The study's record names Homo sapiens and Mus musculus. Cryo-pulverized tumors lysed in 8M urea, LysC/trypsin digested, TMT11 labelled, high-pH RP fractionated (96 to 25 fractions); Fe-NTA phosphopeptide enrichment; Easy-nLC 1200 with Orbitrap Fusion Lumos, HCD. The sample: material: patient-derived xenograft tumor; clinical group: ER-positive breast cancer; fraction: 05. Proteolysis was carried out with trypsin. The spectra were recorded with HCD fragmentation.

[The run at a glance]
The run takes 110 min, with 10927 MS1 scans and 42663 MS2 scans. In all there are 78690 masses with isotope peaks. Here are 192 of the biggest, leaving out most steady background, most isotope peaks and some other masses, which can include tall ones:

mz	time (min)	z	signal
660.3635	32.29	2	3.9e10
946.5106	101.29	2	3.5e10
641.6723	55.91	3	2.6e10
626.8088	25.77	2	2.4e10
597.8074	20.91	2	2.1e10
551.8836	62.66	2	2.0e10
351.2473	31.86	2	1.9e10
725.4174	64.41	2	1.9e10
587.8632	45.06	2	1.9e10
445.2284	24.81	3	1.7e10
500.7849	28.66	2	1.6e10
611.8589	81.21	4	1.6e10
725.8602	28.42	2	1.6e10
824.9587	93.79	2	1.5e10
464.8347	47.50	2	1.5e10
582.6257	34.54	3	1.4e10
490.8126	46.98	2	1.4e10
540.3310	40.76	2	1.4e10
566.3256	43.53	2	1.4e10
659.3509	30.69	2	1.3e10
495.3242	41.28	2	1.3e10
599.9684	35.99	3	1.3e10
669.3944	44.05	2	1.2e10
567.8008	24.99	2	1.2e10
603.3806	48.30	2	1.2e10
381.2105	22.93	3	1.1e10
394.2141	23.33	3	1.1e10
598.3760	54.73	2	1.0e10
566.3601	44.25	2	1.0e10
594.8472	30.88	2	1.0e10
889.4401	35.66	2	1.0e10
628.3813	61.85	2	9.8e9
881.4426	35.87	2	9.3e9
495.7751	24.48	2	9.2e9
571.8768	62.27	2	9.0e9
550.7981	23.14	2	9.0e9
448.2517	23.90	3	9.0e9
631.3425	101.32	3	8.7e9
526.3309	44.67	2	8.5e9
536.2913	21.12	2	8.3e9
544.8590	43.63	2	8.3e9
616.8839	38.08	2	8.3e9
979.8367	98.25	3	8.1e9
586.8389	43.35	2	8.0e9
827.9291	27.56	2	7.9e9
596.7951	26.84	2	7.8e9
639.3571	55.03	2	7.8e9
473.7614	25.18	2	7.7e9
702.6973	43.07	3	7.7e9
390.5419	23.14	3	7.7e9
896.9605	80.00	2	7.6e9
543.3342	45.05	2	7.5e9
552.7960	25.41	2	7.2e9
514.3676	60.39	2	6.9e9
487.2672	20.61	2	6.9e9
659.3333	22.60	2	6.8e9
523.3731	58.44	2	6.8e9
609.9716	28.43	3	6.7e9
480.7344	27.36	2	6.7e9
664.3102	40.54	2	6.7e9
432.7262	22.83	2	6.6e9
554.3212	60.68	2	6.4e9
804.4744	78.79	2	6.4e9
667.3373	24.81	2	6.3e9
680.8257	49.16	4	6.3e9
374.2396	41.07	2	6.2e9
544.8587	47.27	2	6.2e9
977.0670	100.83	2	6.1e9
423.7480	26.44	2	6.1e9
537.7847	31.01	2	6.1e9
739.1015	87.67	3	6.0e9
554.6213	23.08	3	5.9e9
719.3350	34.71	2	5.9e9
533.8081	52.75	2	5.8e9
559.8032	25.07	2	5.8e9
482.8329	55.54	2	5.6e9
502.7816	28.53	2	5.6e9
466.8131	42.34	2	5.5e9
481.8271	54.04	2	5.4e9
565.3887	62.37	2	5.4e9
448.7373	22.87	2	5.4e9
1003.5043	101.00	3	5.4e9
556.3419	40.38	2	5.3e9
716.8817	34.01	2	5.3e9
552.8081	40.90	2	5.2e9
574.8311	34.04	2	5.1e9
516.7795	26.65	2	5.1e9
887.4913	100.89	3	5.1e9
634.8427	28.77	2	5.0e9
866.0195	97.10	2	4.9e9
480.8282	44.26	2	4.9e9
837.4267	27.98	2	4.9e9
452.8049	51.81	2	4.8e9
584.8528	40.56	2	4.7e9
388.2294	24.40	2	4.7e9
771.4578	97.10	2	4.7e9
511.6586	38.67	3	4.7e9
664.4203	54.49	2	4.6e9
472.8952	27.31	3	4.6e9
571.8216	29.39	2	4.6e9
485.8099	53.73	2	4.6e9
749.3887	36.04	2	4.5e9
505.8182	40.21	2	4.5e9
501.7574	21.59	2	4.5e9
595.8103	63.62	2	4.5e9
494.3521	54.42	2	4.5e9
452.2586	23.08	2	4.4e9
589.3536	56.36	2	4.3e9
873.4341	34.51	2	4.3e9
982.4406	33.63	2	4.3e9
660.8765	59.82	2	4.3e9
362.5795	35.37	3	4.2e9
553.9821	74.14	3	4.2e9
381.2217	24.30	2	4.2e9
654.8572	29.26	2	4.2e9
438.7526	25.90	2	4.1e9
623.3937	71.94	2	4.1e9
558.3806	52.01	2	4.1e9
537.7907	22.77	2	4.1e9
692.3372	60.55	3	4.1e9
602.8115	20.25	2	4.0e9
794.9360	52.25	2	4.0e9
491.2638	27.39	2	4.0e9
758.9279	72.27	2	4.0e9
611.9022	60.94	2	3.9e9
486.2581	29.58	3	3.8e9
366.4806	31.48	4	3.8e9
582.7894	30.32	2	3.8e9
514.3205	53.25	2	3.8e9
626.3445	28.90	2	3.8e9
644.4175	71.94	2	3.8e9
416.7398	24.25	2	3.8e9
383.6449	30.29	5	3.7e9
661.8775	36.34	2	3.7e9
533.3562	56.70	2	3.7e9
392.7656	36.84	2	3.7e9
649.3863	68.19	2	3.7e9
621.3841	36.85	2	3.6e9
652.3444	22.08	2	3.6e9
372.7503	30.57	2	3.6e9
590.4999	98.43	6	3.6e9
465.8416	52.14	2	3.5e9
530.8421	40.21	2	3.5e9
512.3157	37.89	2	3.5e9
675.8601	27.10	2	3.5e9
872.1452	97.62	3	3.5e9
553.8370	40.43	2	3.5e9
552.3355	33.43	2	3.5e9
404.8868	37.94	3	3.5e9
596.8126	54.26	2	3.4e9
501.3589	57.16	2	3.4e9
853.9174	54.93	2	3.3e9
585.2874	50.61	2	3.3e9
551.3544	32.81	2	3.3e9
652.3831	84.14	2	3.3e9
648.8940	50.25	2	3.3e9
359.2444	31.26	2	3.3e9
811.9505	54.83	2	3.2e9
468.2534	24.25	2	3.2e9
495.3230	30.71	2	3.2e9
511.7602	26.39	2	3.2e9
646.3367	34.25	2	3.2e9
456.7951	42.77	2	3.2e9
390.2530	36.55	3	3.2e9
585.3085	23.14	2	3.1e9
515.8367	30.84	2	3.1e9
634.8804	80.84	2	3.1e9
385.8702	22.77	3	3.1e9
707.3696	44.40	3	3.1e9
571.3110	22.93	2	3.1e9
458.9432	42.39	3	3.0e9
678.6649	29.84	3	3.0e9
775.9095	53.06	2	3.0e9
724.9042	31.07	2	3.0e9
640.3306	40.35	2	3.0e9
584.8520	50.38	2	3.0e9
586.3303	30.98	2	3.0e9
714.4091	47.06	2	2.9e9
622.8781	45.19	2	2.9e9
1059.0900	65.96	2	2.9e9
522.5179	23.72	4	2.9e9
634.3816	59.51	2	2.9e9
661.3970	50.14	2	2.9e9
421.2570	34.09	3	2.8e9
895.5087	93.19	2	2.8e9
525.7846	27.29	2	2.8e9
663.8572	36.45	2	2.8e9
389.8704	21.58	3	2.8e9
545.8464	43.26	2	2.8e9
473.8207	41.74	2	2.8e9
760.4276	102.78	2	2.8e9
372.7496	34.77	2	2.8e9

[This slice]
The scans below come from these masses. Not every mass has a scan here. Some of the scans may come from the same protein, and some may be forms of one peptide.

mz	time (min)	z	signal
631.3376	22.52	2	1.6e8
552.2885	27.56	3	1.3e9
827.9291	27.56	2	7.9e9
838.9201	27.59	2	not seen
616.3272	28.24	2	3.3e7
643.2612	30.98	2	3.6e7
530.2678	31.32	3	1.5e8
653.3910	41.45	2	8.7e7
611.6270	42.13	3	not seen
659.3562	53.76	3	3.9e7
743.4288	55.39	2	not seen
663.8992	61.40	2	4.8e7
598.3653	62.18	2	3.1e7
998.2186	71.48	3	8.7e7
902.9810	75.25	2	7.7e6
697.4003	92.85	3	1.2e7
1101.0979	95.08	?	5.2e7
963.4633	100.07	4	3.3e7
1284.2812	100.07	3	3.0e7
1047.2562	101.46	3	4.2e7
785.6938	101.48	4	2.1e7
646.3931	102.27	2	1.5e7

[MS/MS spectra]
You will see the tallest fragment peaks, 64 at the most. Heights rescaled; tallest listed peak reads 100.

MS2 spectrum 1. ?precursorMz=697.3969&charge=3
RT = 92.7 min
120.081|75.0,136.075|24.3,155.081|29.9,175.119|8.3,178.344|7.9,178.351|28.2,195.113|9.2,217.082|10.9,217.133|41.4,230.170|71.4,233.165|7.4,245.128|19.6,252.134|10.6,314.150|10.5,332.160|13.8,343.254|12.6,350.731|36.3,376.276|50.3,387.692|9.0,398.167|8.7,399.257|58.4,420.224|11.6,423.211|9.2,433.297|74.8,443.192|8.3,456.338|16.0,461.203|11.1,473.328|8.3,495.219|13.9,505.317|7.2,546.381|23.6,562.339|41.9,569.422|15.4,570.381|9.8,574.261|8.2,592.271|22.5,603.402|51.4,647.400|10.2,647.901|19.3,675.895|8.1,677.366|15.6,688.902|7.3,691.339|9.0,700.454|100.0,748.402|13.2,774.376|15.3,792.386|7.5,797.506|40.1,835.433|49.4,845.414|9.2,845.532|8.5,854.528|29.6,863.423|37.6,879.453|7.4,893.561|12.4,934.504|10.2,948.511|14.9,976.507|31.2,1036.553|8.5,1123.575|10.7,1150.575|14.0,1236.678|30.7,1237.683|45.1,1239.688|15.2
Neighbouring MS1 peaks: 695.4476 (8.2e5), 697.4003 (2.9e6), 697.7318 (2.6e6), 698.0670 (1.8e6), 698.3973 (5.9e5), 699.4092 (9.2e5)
Peak annotations: 376.276 y1, 433.297 y2, 546.381 y3, 603.402 y4, 700.454 y5, 350.731 y5^2, 797.506 y6, 399.257 y6^2, 854.528 y7, 195.113 b2, 420.224 b4, 592.271 b6, 691.339 b7, 792.386 b8, 863.423 b9, 976.507 b10, 1123.575 b11, 574.261 b6-18, 774.376 b8-18, 845.414 b9-18, 835.433 a9, 948.511 a10, 155.081 GP internal, 252.134 GPP internal, 398.167 PQGD internal, 495.219 PPQGD internal, 120.081 immonium F, 230.170 intact tag
ID: PPPQGDVTALFLGPPGLGK[TMT6plex]
Posterior probability: 0.99
Other possibilities: n/a

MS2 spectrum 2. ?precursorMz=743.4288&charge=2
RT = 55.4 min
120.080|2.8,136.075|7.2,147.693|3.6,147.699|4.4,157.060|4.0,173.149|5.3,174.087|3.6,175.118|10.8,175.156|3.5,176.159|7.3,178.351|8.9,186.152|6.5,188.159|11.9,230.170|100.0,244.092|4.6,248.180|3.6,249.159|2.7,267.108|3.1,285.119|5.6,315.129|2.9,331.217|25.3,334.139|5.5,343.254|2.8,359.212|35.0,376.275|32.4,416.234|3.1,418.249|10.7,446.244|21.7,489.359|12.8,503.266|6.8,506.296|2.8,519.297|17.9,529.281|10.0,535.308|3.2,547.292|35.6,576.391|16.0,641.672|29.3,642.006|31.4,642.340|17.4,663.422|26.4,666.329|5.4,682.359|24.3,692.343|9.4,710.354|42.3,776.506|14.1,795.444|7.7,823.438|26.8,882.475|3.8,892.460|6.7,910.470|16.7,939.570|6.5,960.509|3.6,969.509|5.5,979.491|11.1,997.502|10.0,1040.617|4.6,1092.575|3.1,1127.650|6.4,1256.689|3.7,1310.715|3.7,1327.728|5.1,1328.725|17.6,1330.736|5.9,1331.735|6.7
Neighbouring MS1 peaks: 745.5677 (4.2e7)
Peak annotations: 376.275 y1, 489.359 y2, 576.391 y3, 663.422 y4, 776.506 y5, 939.570 y6, 1040.617 y7, 1127.650 y8, 359.212 b1, 446.244 b2, 547.292 b3, 710.354 b4, 823.438 b5, 910.470 b6, 997.502 b7, 529.281 b3-18, 692.343 b4-18, 892.460 b6-18, 979.491 b7-18, 1092.575 b8-18, 331.217 a1, 418.249 a2, 519.297 a3, 682.359 a4, 795.444 a5, 882.475 a6, 969.509 a7, 136.075 immonium Y, 230.170 intact tag
ID: [TMT6plex]-ESTYLSSLK[TMT6plex]
Posterior probability: 0.99
Other possibilities: n/a

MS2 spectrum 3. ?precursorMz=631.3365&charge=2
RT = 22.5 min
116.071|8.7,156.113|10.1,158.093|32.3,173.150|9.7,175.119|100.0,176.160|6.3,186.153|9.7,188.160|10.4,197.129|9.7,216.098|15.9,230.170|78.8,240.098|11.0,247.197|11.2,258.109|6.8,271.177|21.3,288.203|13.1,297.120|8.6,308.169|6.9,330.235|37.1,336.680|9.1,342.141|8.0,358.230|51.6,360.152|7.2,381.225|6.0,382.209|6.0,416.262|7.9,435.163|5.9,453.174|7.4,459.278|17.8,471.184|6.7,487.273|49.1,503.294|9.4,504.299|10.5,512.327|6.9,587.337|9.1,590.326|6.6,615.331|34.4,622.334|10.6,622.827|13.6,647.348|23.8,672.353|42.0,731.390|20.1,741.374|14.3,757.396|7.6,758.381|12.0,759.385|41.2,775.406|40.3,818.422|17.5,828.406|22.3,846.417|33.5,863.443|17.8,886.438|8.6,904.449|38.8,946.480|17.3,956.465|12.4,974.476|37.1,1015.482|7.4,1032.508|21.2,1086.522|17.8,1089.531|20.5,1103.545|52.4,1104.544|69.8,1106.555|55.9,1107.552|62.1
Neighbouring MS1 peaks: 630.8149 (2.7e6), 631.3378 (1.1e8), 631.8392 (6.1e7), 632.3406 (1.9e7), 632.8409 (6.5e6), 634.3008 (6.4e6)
Peak annotations: 175.119 y1, 288.203 y2, 416.262 y3, 503.294 y4, 590.326 y5, 647.348 y6, 775.406 y7, 904.449 y8, 358.230 b1, 487.273 b2, 615.331 b3, 672.353 b4, 759.385 b5, 846.417 b6, 974.476 b7, 158.093 y1-17, 271.177 y2-17, 757.396 y7-18, 758.381 y7-17, 886.438 y8-18, 741.374 b5-18, 828.406 b6-18, 956.465 b7-18, 330.235 a1, 459.278 a2, 587.337 a3, 731.390 a5, 818.422 a6, 946.480 a7, 622.334 prec-18^2, 622.827 prec-17^2, 216.098 SQ internal, 240.098 EQ-18 internal, 258.109 EQ internal, 360.152 QGSS internal, 230.170 intact tag
ID: [TMT6plex]-QEQGSSQIR
Posterior probability: 0.99
Other possibilities: n/a

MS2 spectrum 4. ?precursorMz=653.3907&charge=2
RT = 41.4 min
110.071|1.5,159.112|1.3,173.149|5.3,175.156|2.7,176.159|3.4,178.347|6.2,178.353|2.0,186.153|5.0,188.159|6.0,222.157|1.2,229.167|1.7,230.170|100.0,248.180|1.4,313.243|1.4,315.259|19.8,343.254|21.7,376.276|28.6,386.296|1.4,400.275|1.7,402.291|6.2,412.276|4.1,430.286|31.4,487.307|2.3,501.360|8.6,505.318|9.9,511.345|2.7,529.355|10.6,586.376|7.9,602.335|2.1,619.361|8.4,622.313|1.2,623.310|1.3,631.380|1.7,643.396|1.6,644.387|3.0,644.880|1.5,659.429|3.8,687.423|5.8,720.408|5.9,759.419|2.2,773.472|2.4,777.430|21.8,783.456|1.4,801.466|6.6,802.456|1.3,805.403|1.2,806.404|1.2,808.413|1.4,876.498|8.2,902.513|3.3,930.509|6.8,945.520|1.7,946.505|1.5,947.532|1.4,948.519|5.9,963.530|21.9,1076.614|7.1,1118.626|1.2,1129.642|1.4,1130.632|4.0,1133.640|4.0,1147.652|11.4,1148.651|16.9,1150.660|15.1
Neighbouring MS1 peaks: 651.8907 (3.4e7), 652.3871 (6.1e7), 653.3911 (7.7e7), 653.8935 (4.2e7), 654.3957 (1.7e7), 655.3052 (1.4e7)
Peak annotations: 376.276 y1, 505.318 y2, 619.361 y3, 720.408 y4, 777.430 y5, 876.498 y6, 963.530 y7, 343.254 b1, 430.286 b2, 529.355 b3, 586.376 b4, 687.423 b5, 801.466 b6, 930.509 b7, 487.307 y2-18, 602.335 y3-17, 759.419 y5-18, 945.520 y7-18, 946.505 y7-17, 412.276 b2-18, 511.345 b3-18, 783.456 b6-18, 315.259 a1, 402.291 a2, 501.360 a3, 659.429 a5, 773.472 a6, 902.513 a7, 644.387 prec-18^2, 644.880 prec-17^2, 230.170 intact tag
ID: [TMT6plex]-LSVGTNEK[TMT6plex]
Posterior probability: 0.99
Other possibilities: n/a

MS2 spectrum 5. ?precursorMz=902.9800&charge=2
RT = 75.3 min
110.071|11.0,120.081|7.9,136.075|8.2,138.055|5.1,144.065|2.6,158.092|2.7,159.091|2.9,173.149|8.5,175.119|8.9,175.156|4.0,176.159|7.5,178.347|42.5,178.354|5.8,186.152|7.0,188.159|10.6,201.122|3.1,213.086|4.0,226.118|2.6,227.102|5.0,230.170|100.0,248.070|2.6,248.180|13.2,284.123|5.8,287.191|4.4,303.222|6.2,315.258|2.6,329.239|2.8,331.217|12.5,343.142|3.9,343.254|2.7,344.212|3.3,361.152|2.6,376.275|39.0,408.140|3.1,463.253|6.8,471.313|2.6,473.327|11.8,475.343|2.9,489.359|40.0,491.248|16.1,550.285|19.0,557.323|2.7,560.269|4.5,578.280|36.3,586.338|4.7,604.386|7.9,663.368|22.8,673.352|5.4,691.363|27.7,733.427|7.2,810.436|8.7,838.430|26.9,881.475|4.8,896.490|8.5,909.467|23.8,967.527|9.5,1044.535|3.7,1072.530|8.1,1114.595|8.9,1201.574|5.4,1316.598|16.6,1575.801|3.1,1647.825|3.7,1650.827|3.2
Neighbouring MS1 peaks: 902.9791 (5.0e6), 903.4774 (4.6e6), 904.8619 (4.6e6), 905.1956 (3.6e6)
Peak annotations: 376.275 y1, 489.359 y2, 604.386 y3, 733.427 y4, 896.490 y5, 967.527 y6, 1114.595 y7, 331.217 b1, 491.248 b2, 578.280 b3, 691.363 b4, 838.430 b5, 909.467 b6, 1072.530 b7, 1201.574 b8, 1316.598 b9, 560.269 b3-18, 673.352 b4-18, 303.222 a1, 463.253 a2, 550.285 a3, 663.368 a4, 810.436 a5, 881.475 a6, 1044.535 a7, 201.122 SI internal, 248.070 C[Carbamidomethyl]S internal, 343.142 C[Carbamidomethyl]SI-18 internal, 361.152 C[Carbamidomethyl]SI internal, 408.140 YED internal, 120.081 immonium F, 136.075 immonium Y, 230.170 intact tag
ID: [TMT6plex]-TC[Carbamidomethyl]SIFAYEDIK[TMT6plex]
Posterior probability: 0.99
Other possibilities: n/a

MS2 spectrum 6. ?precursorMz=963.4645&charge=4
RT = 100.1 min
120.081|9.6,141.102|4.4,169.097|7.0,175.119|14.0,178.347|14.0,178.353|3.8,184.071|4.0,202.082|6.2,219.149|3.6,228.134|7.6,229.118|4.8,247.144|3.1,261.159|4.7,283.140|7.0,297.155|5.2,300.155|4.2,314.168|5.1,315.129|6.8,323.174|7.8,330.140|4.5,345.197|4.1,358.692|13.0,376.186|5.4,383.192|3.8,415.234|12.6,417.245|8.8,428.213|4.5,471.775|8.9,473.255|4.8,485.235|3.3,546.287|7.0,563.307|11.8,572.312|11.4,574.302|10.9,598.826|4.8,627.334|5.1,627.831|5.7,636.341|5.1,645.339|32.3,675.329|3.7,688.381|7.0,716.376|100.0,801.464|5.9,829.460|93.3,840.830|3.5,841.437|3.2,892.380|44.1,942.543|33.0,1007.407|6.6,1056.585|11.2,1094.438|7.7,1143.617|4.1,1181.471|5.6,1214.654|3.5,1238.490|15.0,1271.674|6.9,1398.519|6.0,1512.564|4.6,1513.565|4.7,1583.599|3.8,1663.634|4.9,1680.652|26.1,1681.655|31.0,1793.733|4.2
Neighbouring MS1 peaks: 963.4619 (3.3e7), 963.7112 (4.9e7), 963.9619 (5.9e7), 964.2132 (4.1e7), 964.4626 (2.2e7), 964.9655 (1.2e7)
Peak annotations: 175.119 y1, 417.245 y3, 546.287 y4, 675.329 y5, 892.380 y7, 1007.407 y8, 1094.438 y9, 1181.471 y10, 1238.490 y11, 1398.519 y12, 1512.564 y13, 1583.599 y14, 1680.652 y15, 840.830 y15^2, 1793.733 y16, 345.197 b1, 473.255 b2, 574.302 b3, 645.339 b4, 716.376 b5, 829.460 b6, 942.543 b7, 1056.585 b8, 1143.617 b9, 1214.654 b10, 1271.674 b11, 1663.634 y15-17, 627.334 b4-18, 688.381 a5, 801.464 a6, 141.102 PA-28 internal, 169.097 PA internal, 184.071 NS-18 internal, 202.082 NS internal, 219.149 FV-28 internal, 228.134 LN internal, 229.118 DL internal, 247.144 FV internal, 261.159 LF internal, 283.140 PAN internal, 300.155 ADL internal, 315.129 GAAD internal, 330.140 NSAG internal, 376.186 DLF internal, 120.081 immonium F, 1513.565 y13 isotope, 1681.655 y15 isotope
ID: [TMT6plex]-DQTAALLNSAGLGAADLFVLPANC[Carbamidomethyl]GSSDGC[Carbamidomethyl]EELER
Posterior probability: 0.99
Other possibilities: n/a

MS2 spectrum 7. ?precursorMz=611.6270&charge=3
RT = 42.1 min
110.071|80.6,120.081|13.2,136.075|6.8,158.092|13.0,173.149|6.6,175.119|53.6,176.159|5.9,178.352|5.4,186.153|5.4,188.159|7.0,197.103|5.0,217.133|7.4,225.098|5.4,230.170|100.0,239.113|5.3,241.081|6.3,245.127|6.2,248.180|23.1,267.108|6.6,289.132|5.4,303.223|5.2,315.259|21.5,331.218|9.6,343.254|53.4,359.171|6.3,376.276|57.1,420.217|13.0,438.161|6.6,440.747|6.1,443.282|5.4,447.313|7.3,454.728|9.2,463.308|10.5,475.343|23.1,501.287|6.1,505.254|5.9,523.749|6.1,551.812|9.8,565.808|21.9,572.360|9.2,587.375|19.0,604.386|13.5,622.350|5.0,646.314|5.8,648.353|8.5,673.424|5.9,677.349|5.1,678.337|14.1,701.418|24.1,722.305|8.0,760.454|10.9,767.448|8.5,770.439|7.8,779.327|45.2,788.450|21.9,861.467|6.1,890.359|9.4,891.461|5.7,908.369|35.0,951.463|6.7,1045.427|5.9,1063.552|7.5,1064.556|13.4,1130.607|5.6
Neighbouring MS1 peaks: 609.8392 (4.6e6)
Peak annotations: 175.119 y1, 505.254 y5, 722.305 y7, 779.327 y8, 908.369 y9, 1045.427 y10, 343.254 b1, 587.375 b3, 701.418 b4, 788.450 b5, 158.092 y1-17, 289.132 y2-17, 890.359 y9-18, 770.439 b5-18, 315.259 a1, 673.424 a4, 760.454 a5, 197.103 SH-28 internal, 217.133 PF-28 internal, 225.098 SH internal, 239.113 HE-28 internal, 245.127 PF internal, 267.108 HE internal, 359.171 PFN internal, 110.071 immonium H, 120.081 immonium F, 230.170 intact tag
ID: [TMT6plex]-IPFNSHEGGC[Carbamidomethyl]GAAMR
Posterior probability: 0.99
Other possibilities: n/a

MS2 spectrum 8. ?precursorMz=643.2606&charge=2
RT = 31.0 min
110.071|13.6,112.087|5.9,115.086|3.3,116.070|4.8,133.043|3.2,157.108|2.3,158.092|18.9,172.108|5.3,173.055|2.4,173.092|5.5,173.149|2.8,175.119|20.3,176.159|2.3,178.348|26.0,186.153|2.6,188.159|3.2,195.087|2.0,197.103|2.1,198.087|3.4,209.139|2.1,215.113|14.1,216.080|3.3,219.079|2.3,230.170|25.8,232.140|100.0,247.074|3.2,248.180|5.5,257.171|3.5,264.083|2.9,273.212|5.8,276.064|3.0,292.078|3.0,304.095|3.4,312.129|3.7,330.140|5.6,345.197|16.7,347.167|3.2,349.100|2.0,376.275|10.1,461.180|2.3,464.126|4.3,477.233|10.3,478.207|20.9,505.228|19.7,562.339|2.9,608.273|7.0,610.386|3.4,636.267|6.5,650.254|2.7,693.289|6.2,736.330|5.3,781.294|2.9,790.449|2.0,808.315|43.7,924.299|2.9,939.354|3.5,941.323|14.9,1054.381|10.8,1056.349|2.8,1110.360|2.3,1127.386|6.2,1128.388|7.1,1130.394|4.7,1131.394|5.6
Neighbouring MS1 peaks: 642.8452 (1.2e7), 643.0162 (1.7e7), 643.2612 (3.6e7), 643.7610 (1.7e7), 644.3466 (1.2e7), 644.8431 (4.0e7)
Peak annotations: 175.119 y1, 232.140 y2, 347.167 y3, 478.207 y4, 650.254 y6, 781.294 y7, 941.323 y8, 345.197 b1, 505.228 b2, 636.267 b3, 693.289 b4, 808.315 b5, 939.354 b6, 1054.381 b7, 157.108 y1-18, 158.092 y1-17, 215.113 y2-17, 330.140 y3-17, 461.180 y4-17, 924.299 y8-17, 477.233 a2, 608.273 a3, 173.055 GD internal, 219.079 DM-28 internal, 247.074 DM internal, 264.083 C[Carbamidomethyl]M-28 internal, 292.078 C[Carbamidomethyl]M internal, 304.095 MGD internal, 349.100 C[Carbamidomethyl]MG internal, 464.126 C[Carbamidomethyl]MGD internal, 112.087 immonium R-17, 133.043 immonium C(cam), 230.170 intact tag
ID: [TMT6plex]-DC[Carbamidomethyl]MGDMDGR
Posterior probability: 0.99
Other possibilities: n/a

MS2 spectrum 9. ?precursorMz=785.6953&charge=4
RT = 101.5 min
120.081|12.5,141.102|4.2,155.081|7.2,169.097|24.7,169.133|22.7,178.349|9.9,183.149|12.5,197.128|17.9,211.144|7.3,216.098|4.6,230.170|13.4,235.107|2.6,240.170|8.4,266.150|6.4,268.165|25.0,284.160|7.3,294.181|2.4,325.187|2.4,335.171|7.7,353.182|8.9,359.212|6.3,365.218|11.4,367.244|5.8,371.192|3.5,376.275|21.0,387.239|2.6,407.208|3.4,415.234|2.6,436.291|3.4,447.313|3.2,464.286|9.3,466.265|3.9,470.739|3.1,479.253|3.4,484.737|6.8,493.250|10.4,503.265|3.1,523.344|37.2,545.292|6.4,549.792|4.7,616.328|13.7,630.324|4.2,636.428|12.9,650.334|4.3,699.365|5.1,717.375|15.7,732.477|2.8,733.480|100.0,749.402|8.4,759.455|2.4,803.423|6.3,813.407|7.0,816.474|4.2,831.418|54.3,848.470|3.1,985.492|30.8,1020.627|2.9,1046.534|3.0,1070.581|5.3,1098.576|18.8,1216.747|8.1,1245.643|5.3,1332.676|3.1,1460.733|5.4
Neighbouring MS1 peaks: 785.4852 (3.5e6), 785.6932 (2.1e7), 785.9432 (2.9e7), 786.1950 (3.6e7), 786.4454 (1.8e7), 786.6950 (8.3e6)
Peak annotations: 376.275 y1, 523.344 y2, 636.428 y3, 733.480 y4, 367.244 y4^2, 1020.627 y7, 1216.747 y9, 359.212 b1, 545.292 b2, 616.328 b3, 717.375 b4, 831.418 b5, 985.492 b7, 1098.576 b8, 1245.643 b9, 1332.676 b10, 1460.733 b11, 699.365 b4-18, 813.407 b5-18, 803.423 a5, 1070.581 a8, 141.102 PA-28 internal, 155.081 PG internal, 169.097 PA internal, 169.133 PV-28 internal, 183.149 IP-28 internal, 197.128 PV internal, 211.144 IP internal, 216.098 TN internal, 235.107 FS internal, 266.150 PVS-18 internal, 268.165 PGL internal, 284.160 PVS internal, 294.181 PVP internal, 325.187 QPV internal, 365.218 PVPA internal, 371.192 PVSS internal, 415.234 PGLF internal, 464.286 PVPAV internal, 630.324 PGLFSQ internal, 120.081 immonium F, 230.170 intact tag
ID: [TMT6plex]-EWATNPGLFSQPVPAVPVSSIPLFK[TMT6plex]
Posterior probability: 0.99
Other possibilities: n/a

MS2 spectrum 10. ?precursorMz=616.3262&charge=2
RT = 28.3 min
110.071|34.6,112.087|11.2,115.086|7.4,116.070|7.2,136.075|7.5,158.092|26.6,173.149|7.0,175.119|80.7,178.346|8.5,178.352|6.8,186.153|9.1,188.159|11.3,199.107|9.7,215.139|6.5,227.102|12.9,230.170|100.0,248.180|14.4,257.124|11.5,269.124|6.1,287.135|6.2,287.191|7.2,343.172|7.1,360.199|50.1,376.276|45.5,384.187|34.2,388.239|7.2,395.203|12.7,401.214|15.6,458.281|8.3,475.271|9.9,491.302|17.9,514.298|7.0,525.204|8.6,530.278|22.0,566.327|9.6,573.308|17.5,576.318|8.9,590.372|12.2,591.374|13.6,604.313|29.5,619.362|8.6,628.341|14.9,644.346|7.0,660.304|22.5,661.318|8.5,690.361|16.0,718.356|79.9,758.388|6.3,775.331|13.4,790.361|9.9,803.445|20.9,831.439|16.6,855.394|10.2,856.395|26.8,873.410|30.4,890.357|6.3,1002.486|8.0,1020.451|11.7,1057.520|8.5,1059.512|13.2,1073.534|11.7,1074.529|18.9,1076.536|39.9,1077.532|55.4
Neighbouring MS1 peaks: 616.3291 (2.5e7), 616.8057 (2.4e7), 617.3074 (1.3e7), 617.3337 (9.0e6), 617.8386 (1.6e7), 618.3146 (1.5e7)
Peak annotations: 175.119 y1, 401.214 y3, 514.298 y4, 628.341 y5, 287.191 b1, 388.239 b2, 475.271 b3, 604.313 b4, 718.356 b5, 831.439 b6, 158.092 y1-17, 287.135 y2-17, 384.187 y3-17, 576.318 a4, 690.361 a5, 803.445 a6, 112.087 immonium R-17, 230.170 intact tag
ID: [TMT6plex]-GTSENLPER
Posterior probability: 0.99
Other possibilities: n/a
Likely interfering peptide: [TMT6plex]-LDDANDAGGR, charge 2, m/z 616.81; its peaks: 360.199 y4, 458.281 b2, 573.308 b3, 644.346 b4, 660.304 y7, 758.388 b5, 775.331 y8, 873.410 b6, 890.357 y9

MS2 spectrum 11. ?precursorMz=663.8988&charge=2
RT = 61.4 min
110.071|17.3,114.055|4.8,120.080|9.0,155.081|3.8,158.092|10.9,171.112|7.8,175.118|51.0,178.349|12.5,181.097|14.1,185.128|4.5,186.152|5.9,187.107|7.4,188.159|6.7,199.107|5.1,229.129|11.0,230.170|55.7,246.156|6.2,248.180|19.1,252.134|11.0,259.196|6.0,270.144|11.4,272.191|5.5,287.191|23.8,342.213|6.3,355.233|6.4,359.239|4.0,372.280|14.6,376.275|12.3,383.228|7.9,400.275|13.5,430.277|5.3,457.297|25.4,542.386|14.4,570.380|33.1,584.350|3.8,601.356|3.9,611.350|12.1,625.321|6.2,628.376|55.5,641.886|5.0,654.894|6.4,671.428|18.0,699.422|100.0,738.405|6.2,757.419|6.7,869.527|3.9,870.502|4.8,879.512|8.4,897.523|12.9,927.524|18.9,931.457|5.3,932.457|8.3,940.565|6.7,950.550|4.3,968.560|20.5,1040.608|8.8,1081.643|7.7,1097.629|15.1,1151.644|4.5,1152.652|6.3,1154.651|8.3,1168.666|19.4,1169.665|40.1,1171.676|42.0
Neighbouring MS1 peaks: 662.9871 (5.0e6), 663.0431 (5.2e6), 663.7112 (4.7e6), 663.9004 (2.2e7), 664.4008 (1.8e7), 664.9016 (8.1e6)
Peak annotations: 175.118 y1, 246.156 y2, 359.239 y3, 430.277 y4, 628.376 y6, 757.419 y7, 870.502 y8, 927.524 y9, 1040.608 y10, 287.191 b1, 400.275 b2, 457.297 b3, 570.380 b4, 699.422 b5, 897.523 b7, 968.560 b8, 1081.643 b9, 158.092 y1-17, 229.129 y2-17, 342.213 y3-17, 611.350 y6-17, 879.512 b7-18, 950.550 b8-18, 259.196 a1, 372.280 a2, 542.386 a4, 671.428 a5, 869.527 a7, 940.565 a8, 654.894 prec-18^2, 171.112 LG internal, 181.097 PT-18 internal, 185.128 AL internal, 199.107 PT internal, 252.134 PTA-18 internal, 270.144 PTA internal, 383.228 PTAL internal, 230.170 intact tag
ID: [TMT6plex]-GLGLEPTALAR
Posterior probability: 0.99
Other possibilities: n/a

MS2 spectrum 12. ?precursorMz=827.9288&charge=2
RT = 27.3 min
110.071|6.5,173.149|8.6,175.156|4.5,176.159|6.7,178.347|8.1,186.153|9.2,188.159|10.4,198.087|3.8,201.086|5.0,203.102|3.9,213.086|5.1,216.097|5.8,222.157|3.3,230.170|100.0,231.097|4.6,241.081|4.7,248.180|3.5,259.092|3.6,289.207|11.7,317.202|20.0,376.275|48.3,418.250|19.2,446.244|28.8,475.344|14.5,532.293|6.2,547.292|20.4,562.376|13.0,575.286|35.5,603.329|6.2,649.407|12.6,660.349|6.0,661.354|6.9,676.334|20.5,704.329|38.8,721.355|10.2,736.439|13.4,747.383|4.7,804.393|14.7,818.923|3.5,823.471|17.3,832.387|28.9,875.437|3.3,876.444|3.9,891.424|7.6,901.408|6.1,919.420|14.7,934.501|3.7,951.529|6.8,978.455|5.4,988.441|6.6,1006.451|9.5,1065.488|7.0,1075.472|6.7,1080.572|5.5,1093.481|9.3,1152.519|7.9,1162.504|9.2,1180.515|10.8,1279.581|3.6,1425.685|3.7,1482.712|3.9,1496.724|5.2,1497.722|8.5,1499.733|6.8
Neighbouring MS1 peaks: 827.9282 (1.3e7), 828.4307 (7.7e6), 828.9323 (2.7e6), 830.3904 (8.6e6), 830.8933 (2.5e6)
Peak annotations: 376.275 y1, 475.344 y2, 562.376 y3, 649.407 y4, 736.439 y5, 823.471 y6, 951.529 y7, 1080.572 y8, 317.202 b1, 446.244 b2, 575.286 b3, 704.329 b4, 832.387 b5, 919.420 b6, 1006.451 b7, 1093.481 b8, 1180.515 b9, 1279.581 b10, 934.501 y7-17, 901.408 b6-18, 988.441 b7-18, 1075.472 b8-18, 1162.504 b9-18, 289.207 a1, 418.250 a2, 547.292 a3, 676.334 a4, 804.393 a5, 891.424 a6, 978.455 a7, 1065.488 a8, 1152.519 a9, 818.923 prec-18^2, 198.087 QS-18 internal, 216.097 QS internal, 231.097 EE-28 internal, 241.081 EE-18 internal, 259.092 EE internal, 230.170 intact tag
ID: [TMT6plex]-SEEEQSSSSVK[TMT6plex]
Posterior probability: 0.99
Other possibilities: n/a

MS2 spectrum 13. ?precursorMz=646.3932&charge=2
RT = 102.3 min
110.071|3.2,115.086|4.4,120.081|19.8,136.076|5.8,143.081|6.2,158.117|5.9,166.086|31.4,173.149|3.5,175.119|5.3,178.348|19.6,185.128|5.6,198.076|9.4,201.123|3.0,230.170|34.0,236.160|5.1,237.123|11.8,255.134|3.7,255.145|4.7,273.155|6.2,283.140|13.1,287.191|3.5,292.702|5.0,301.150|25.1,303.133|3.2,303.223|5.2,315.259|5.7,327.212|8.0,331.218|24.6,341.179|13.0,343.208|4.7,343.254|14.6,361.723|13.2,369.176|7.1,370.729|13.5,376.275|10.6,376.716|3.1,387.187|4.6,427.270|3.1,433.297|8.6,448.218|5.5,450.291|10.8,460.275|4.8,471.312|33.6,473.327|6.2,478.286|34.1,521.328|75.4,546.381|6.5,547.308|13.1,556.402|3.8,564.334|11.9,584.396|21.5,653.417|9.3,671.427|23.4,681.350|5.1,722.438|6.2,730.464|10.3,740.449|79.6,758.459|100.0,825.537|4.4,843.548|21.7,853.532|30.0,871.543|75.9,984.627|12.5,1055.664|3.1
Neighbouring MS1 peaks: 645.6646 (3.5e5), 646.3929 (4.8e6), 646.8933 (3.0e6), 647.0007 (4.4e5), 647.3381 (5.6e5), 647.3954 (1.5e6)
Peak annotations: 166.086 y1, 237.123 y2, 343.254 b1, 471.312 b2, 584.396 b3, 671.427 b4, 758.459 b5, 871.543 b6, 984.627 b7, 1055.664 b8, 653.417 b4-18, 740.449 b5-18, 853.532 b6-18, 315.259 a1, 556.402 a3, 730.464 a5, 843.548 a6, 115.086 AA-28 internal, 143.081 AA internal, 185.128 IA internal, 201.123 LS internal, 120.081 immonium F, 230.170 intact tag
ID: [TMT6plex]-IQLSSLIAAF
Posterior probability: 0.99
Other possibilities: n/a

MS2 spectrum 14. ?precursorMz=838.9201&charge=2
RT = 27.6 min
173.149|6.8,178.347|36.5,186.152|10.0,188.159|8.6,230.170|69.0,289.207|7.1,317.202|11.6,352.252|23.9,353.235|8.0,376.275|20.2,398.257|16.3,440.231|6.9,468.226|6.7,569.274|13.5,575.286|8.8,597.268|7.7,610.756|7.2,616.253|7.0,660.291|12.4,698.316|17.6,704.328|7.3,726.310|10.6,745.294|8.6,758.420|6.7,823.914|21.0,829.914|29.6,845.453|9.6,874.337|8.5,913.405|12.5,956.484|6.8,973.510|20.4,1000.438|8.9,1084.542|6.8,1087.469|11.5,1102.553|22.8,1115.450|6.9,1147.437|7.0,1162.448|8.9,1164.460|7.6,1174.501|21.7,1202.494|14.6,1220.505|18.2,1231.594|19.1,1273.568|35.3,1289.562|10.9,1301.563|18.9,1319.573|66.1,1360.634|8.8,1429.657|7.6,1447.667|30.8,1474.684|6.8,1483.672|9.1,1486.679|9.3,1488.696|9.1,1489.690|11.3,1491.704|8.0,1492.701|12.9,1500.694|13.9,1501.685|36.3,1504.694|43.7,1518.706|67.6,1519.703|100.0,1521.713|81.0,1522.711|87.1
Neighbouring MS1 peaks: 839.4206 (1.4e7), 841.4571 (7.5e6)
Peak annotations: none made
ID: not identified

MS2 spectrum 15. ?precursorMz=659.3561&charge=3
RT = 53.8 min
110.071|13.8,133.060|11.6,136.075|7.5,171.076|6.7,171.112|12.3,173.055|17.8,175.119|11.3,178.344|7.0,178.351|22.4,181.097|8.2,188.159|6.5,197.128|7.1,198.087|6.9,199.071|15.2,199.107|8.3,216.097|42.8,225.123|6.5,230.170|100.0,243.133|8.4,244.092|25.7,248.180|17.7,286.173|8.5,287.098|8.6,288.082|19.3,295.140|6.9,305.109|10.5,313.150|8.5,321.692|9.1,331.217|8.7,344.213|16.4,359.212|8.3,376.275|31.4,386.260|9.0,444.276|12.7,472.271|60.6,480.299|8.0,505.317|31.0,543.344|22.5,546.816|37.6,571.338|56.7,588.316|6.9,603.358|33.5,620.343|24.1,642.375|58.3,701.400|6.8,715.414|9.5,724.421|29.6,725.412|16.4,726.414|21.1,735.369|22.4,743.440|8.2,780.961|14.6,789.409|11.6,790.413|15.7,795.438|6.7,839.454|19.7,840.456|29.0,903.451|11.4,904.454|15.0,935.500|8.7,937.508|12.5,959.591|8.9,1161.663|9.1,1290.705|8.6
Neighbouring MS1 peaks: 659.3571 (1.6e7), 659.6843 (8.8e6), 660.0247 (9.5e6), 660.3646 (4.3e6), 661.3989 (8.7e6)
Peak annotations: 376.275 y1, 505.317 y2, 620.343 y3, 735.369 y4, 546.816 y5^2, 603.358 y6^2, 724.421 y8^2, 780.961 y9^2, 173.055 b2, 288.082 b3, 715.414 y8-18^2, 588.316 K[TMT6plex]DD internal, 701.400 IK[TMT6plex]DD internal, 230.170 intact tag
ID: GDDQLELIK[TMT6plex]DDEK[TMT6plex]
Posterior probability: 0.99
Other possibilities: n/a

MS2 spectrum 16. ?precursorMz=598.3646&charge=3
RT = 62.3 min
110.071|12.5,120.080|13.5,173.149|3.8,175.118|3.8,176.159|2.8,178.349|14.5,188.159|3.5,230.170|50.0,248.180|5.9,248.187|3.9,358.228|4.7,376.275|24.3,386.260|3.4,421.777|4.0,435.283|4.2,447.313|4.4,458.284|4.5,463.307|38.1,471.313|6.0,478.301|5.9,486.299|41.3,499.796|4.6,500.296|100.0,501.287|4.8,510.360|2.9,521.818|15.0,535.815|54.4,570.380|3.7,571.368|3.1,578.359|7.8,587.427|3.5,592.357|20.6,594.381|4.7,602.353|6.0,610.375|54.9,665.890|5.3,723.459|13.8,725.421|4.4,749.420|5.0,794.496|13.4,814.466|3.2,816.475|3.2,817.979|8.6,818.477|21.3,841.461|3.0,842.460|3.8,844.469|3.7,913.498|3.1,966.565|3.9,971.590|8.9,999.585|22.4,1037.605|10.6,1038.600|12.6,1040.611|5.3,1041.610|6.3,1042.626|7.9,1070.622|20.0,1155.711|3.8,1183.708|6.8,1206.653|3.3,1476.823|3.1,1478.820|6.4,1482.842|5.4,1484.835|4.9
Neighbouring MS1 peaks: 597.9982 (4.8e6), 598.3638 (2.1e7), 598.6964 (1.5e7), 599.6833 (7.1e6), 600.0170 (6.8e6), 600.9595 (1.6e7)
Peak annotations: 376.275 y1, 463.307 y2, 610.375 y3, 723.459 y4, 794.496 y5, 1206.653 y9, 587.427 b1, 999.585 b5, 500.296 b5^2, 1070.622 b6, 535.815 b6^2, 1183.708 b7, 592.357 b7^2, 665.890 b8^2, 971.590 a5, 1042.626 a6, 1155.711 a7, 120.080 immonium F, 230.170 intact tag
ID: [TMT6plex]-K[TMT6plex]SD[Dehydrated]VEAIFSK[TMT6plex]
Posterior probability: 0.70
Other possibilities: [TMT6plex]-K[TMT6plex]S[Dehydrated]DVEAIFSK[TMT6plex] (0.15)
Too few site-determining ions to place the modification firmly.

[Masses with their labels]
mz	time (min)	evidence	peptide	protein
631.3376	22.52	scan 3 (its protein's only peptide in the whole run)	[TMT6plex]-QEQGSSQIR	RALGAPB (rests on one peptide)
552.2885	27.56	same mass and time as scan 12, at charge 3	[TMT6plex]-SEEEQSSSSVK[TMT6plex]	HNRNPC
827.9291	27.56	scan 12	[TMT6plex]-SEEEQSSSSVK[TMT6plex]	HNRNPC
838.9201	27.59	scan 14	unassigned	-
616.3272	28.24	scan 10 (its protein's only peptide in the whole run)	[TMT6plex]-GTSENLPER	SLC43A1 (rests on one peptide)
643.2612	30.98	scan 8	[TMT6plex]-DC[Carbamidomethyl]MGDMDGR	Adprh
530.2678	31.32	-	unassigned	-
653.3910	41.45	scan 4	[TMT6plex]-LSVGTNEK[TMT6plex]	RFC5
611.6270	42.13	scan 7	[TMT6plex]-IPFNSHEGGC[Carbamidomethyl]GAAMR	Adprh
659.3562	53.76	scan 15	GDDQLELIK[TMT6plex]DDEK[TMT6plex]	HNRNPC (or a close relative)
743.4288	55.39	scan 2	[TMT6plex]-ESTYLSSLK[TMT6plex]	NAB2
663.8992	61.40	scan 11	[TMT6plex]-GLGLEPTALAR	IRGQ
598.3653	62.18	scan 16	[TMT6plex]-K[TMT6plex]SD[Dehydrated]VEAIFSK[TMT6plex] (site uncertain)	HNRNPC (or a close relative)
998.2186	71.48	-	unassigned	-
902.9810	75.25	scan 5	[TMT6plex]-TC[Carbamidomethyl]SIFAYEDIK[TMT6plex]	WDFY3
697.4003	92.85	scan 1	PPPQGDVTALFLGPPGLGK[TMT6plex]	IRGQ
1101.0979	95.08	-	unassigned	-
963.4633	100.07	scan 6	[TMT6plex]-DQTAALLNSAGLGAADLFVLPANC[Carbamidomethyl]GSSDGC[Carbamidomethyl]EELER	IRGQ
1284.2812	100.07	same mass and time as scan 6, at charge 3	[TMT6plex]-DQTAALLNSAGLGAADLFVLPANC[Carbamidomethyl]GSSDGC[Carbamidomethyl]EELER	IRGQ
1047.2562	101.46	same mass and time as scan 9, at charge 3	[TMT6plex]-EWATNPGLFSQPVPAVPVSSIPLFK[TMT6plex]	NAB2
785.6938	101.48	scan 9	[TMT6plex]-EWATNPGLFSQPVPAVPVSSIPLFK[TMT6plex]	NAB2
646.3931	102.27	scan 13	[TMT6plex]-IQLSSLIAAF	RFC5

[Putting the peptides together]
- Scans 1, 6 and 11: 3 peptides of Immunity-related GTPase family Q protein (IRGQ, Q8WZA9). These scans cover residues 2-20, 129-163 and 519-529 of its 623 residues.
- Scans 2 and 9: 2 peptides of NGFI-A-binding protein 2 (NAB2, Q15742). These scans cover residues 105-129 and 353-361 of its 525 residues.
- Scans 4 and 13: 2 peptides of Replication factor C subunit 5 (RFC5, P40937). These scans cover residues 312-329 of its 340 residues.
- Scans 7 and 8: 2 peptides of ADP-ribosylhydrolase ARH1 (Adprh, P54923, Mus musculus). These scans cover residues 94-102 and 125-139 of its 362 residues.
- Scans 12, 15 and 16: 3 peptides of Heterogeneous nuclear ribonucleoproteins C1/C2 (HNRNPC, P07910). These scans cover residues 30-39, 233-243 and 276-288 of its 306 residues. 2 of the peptides could also come from a close relative.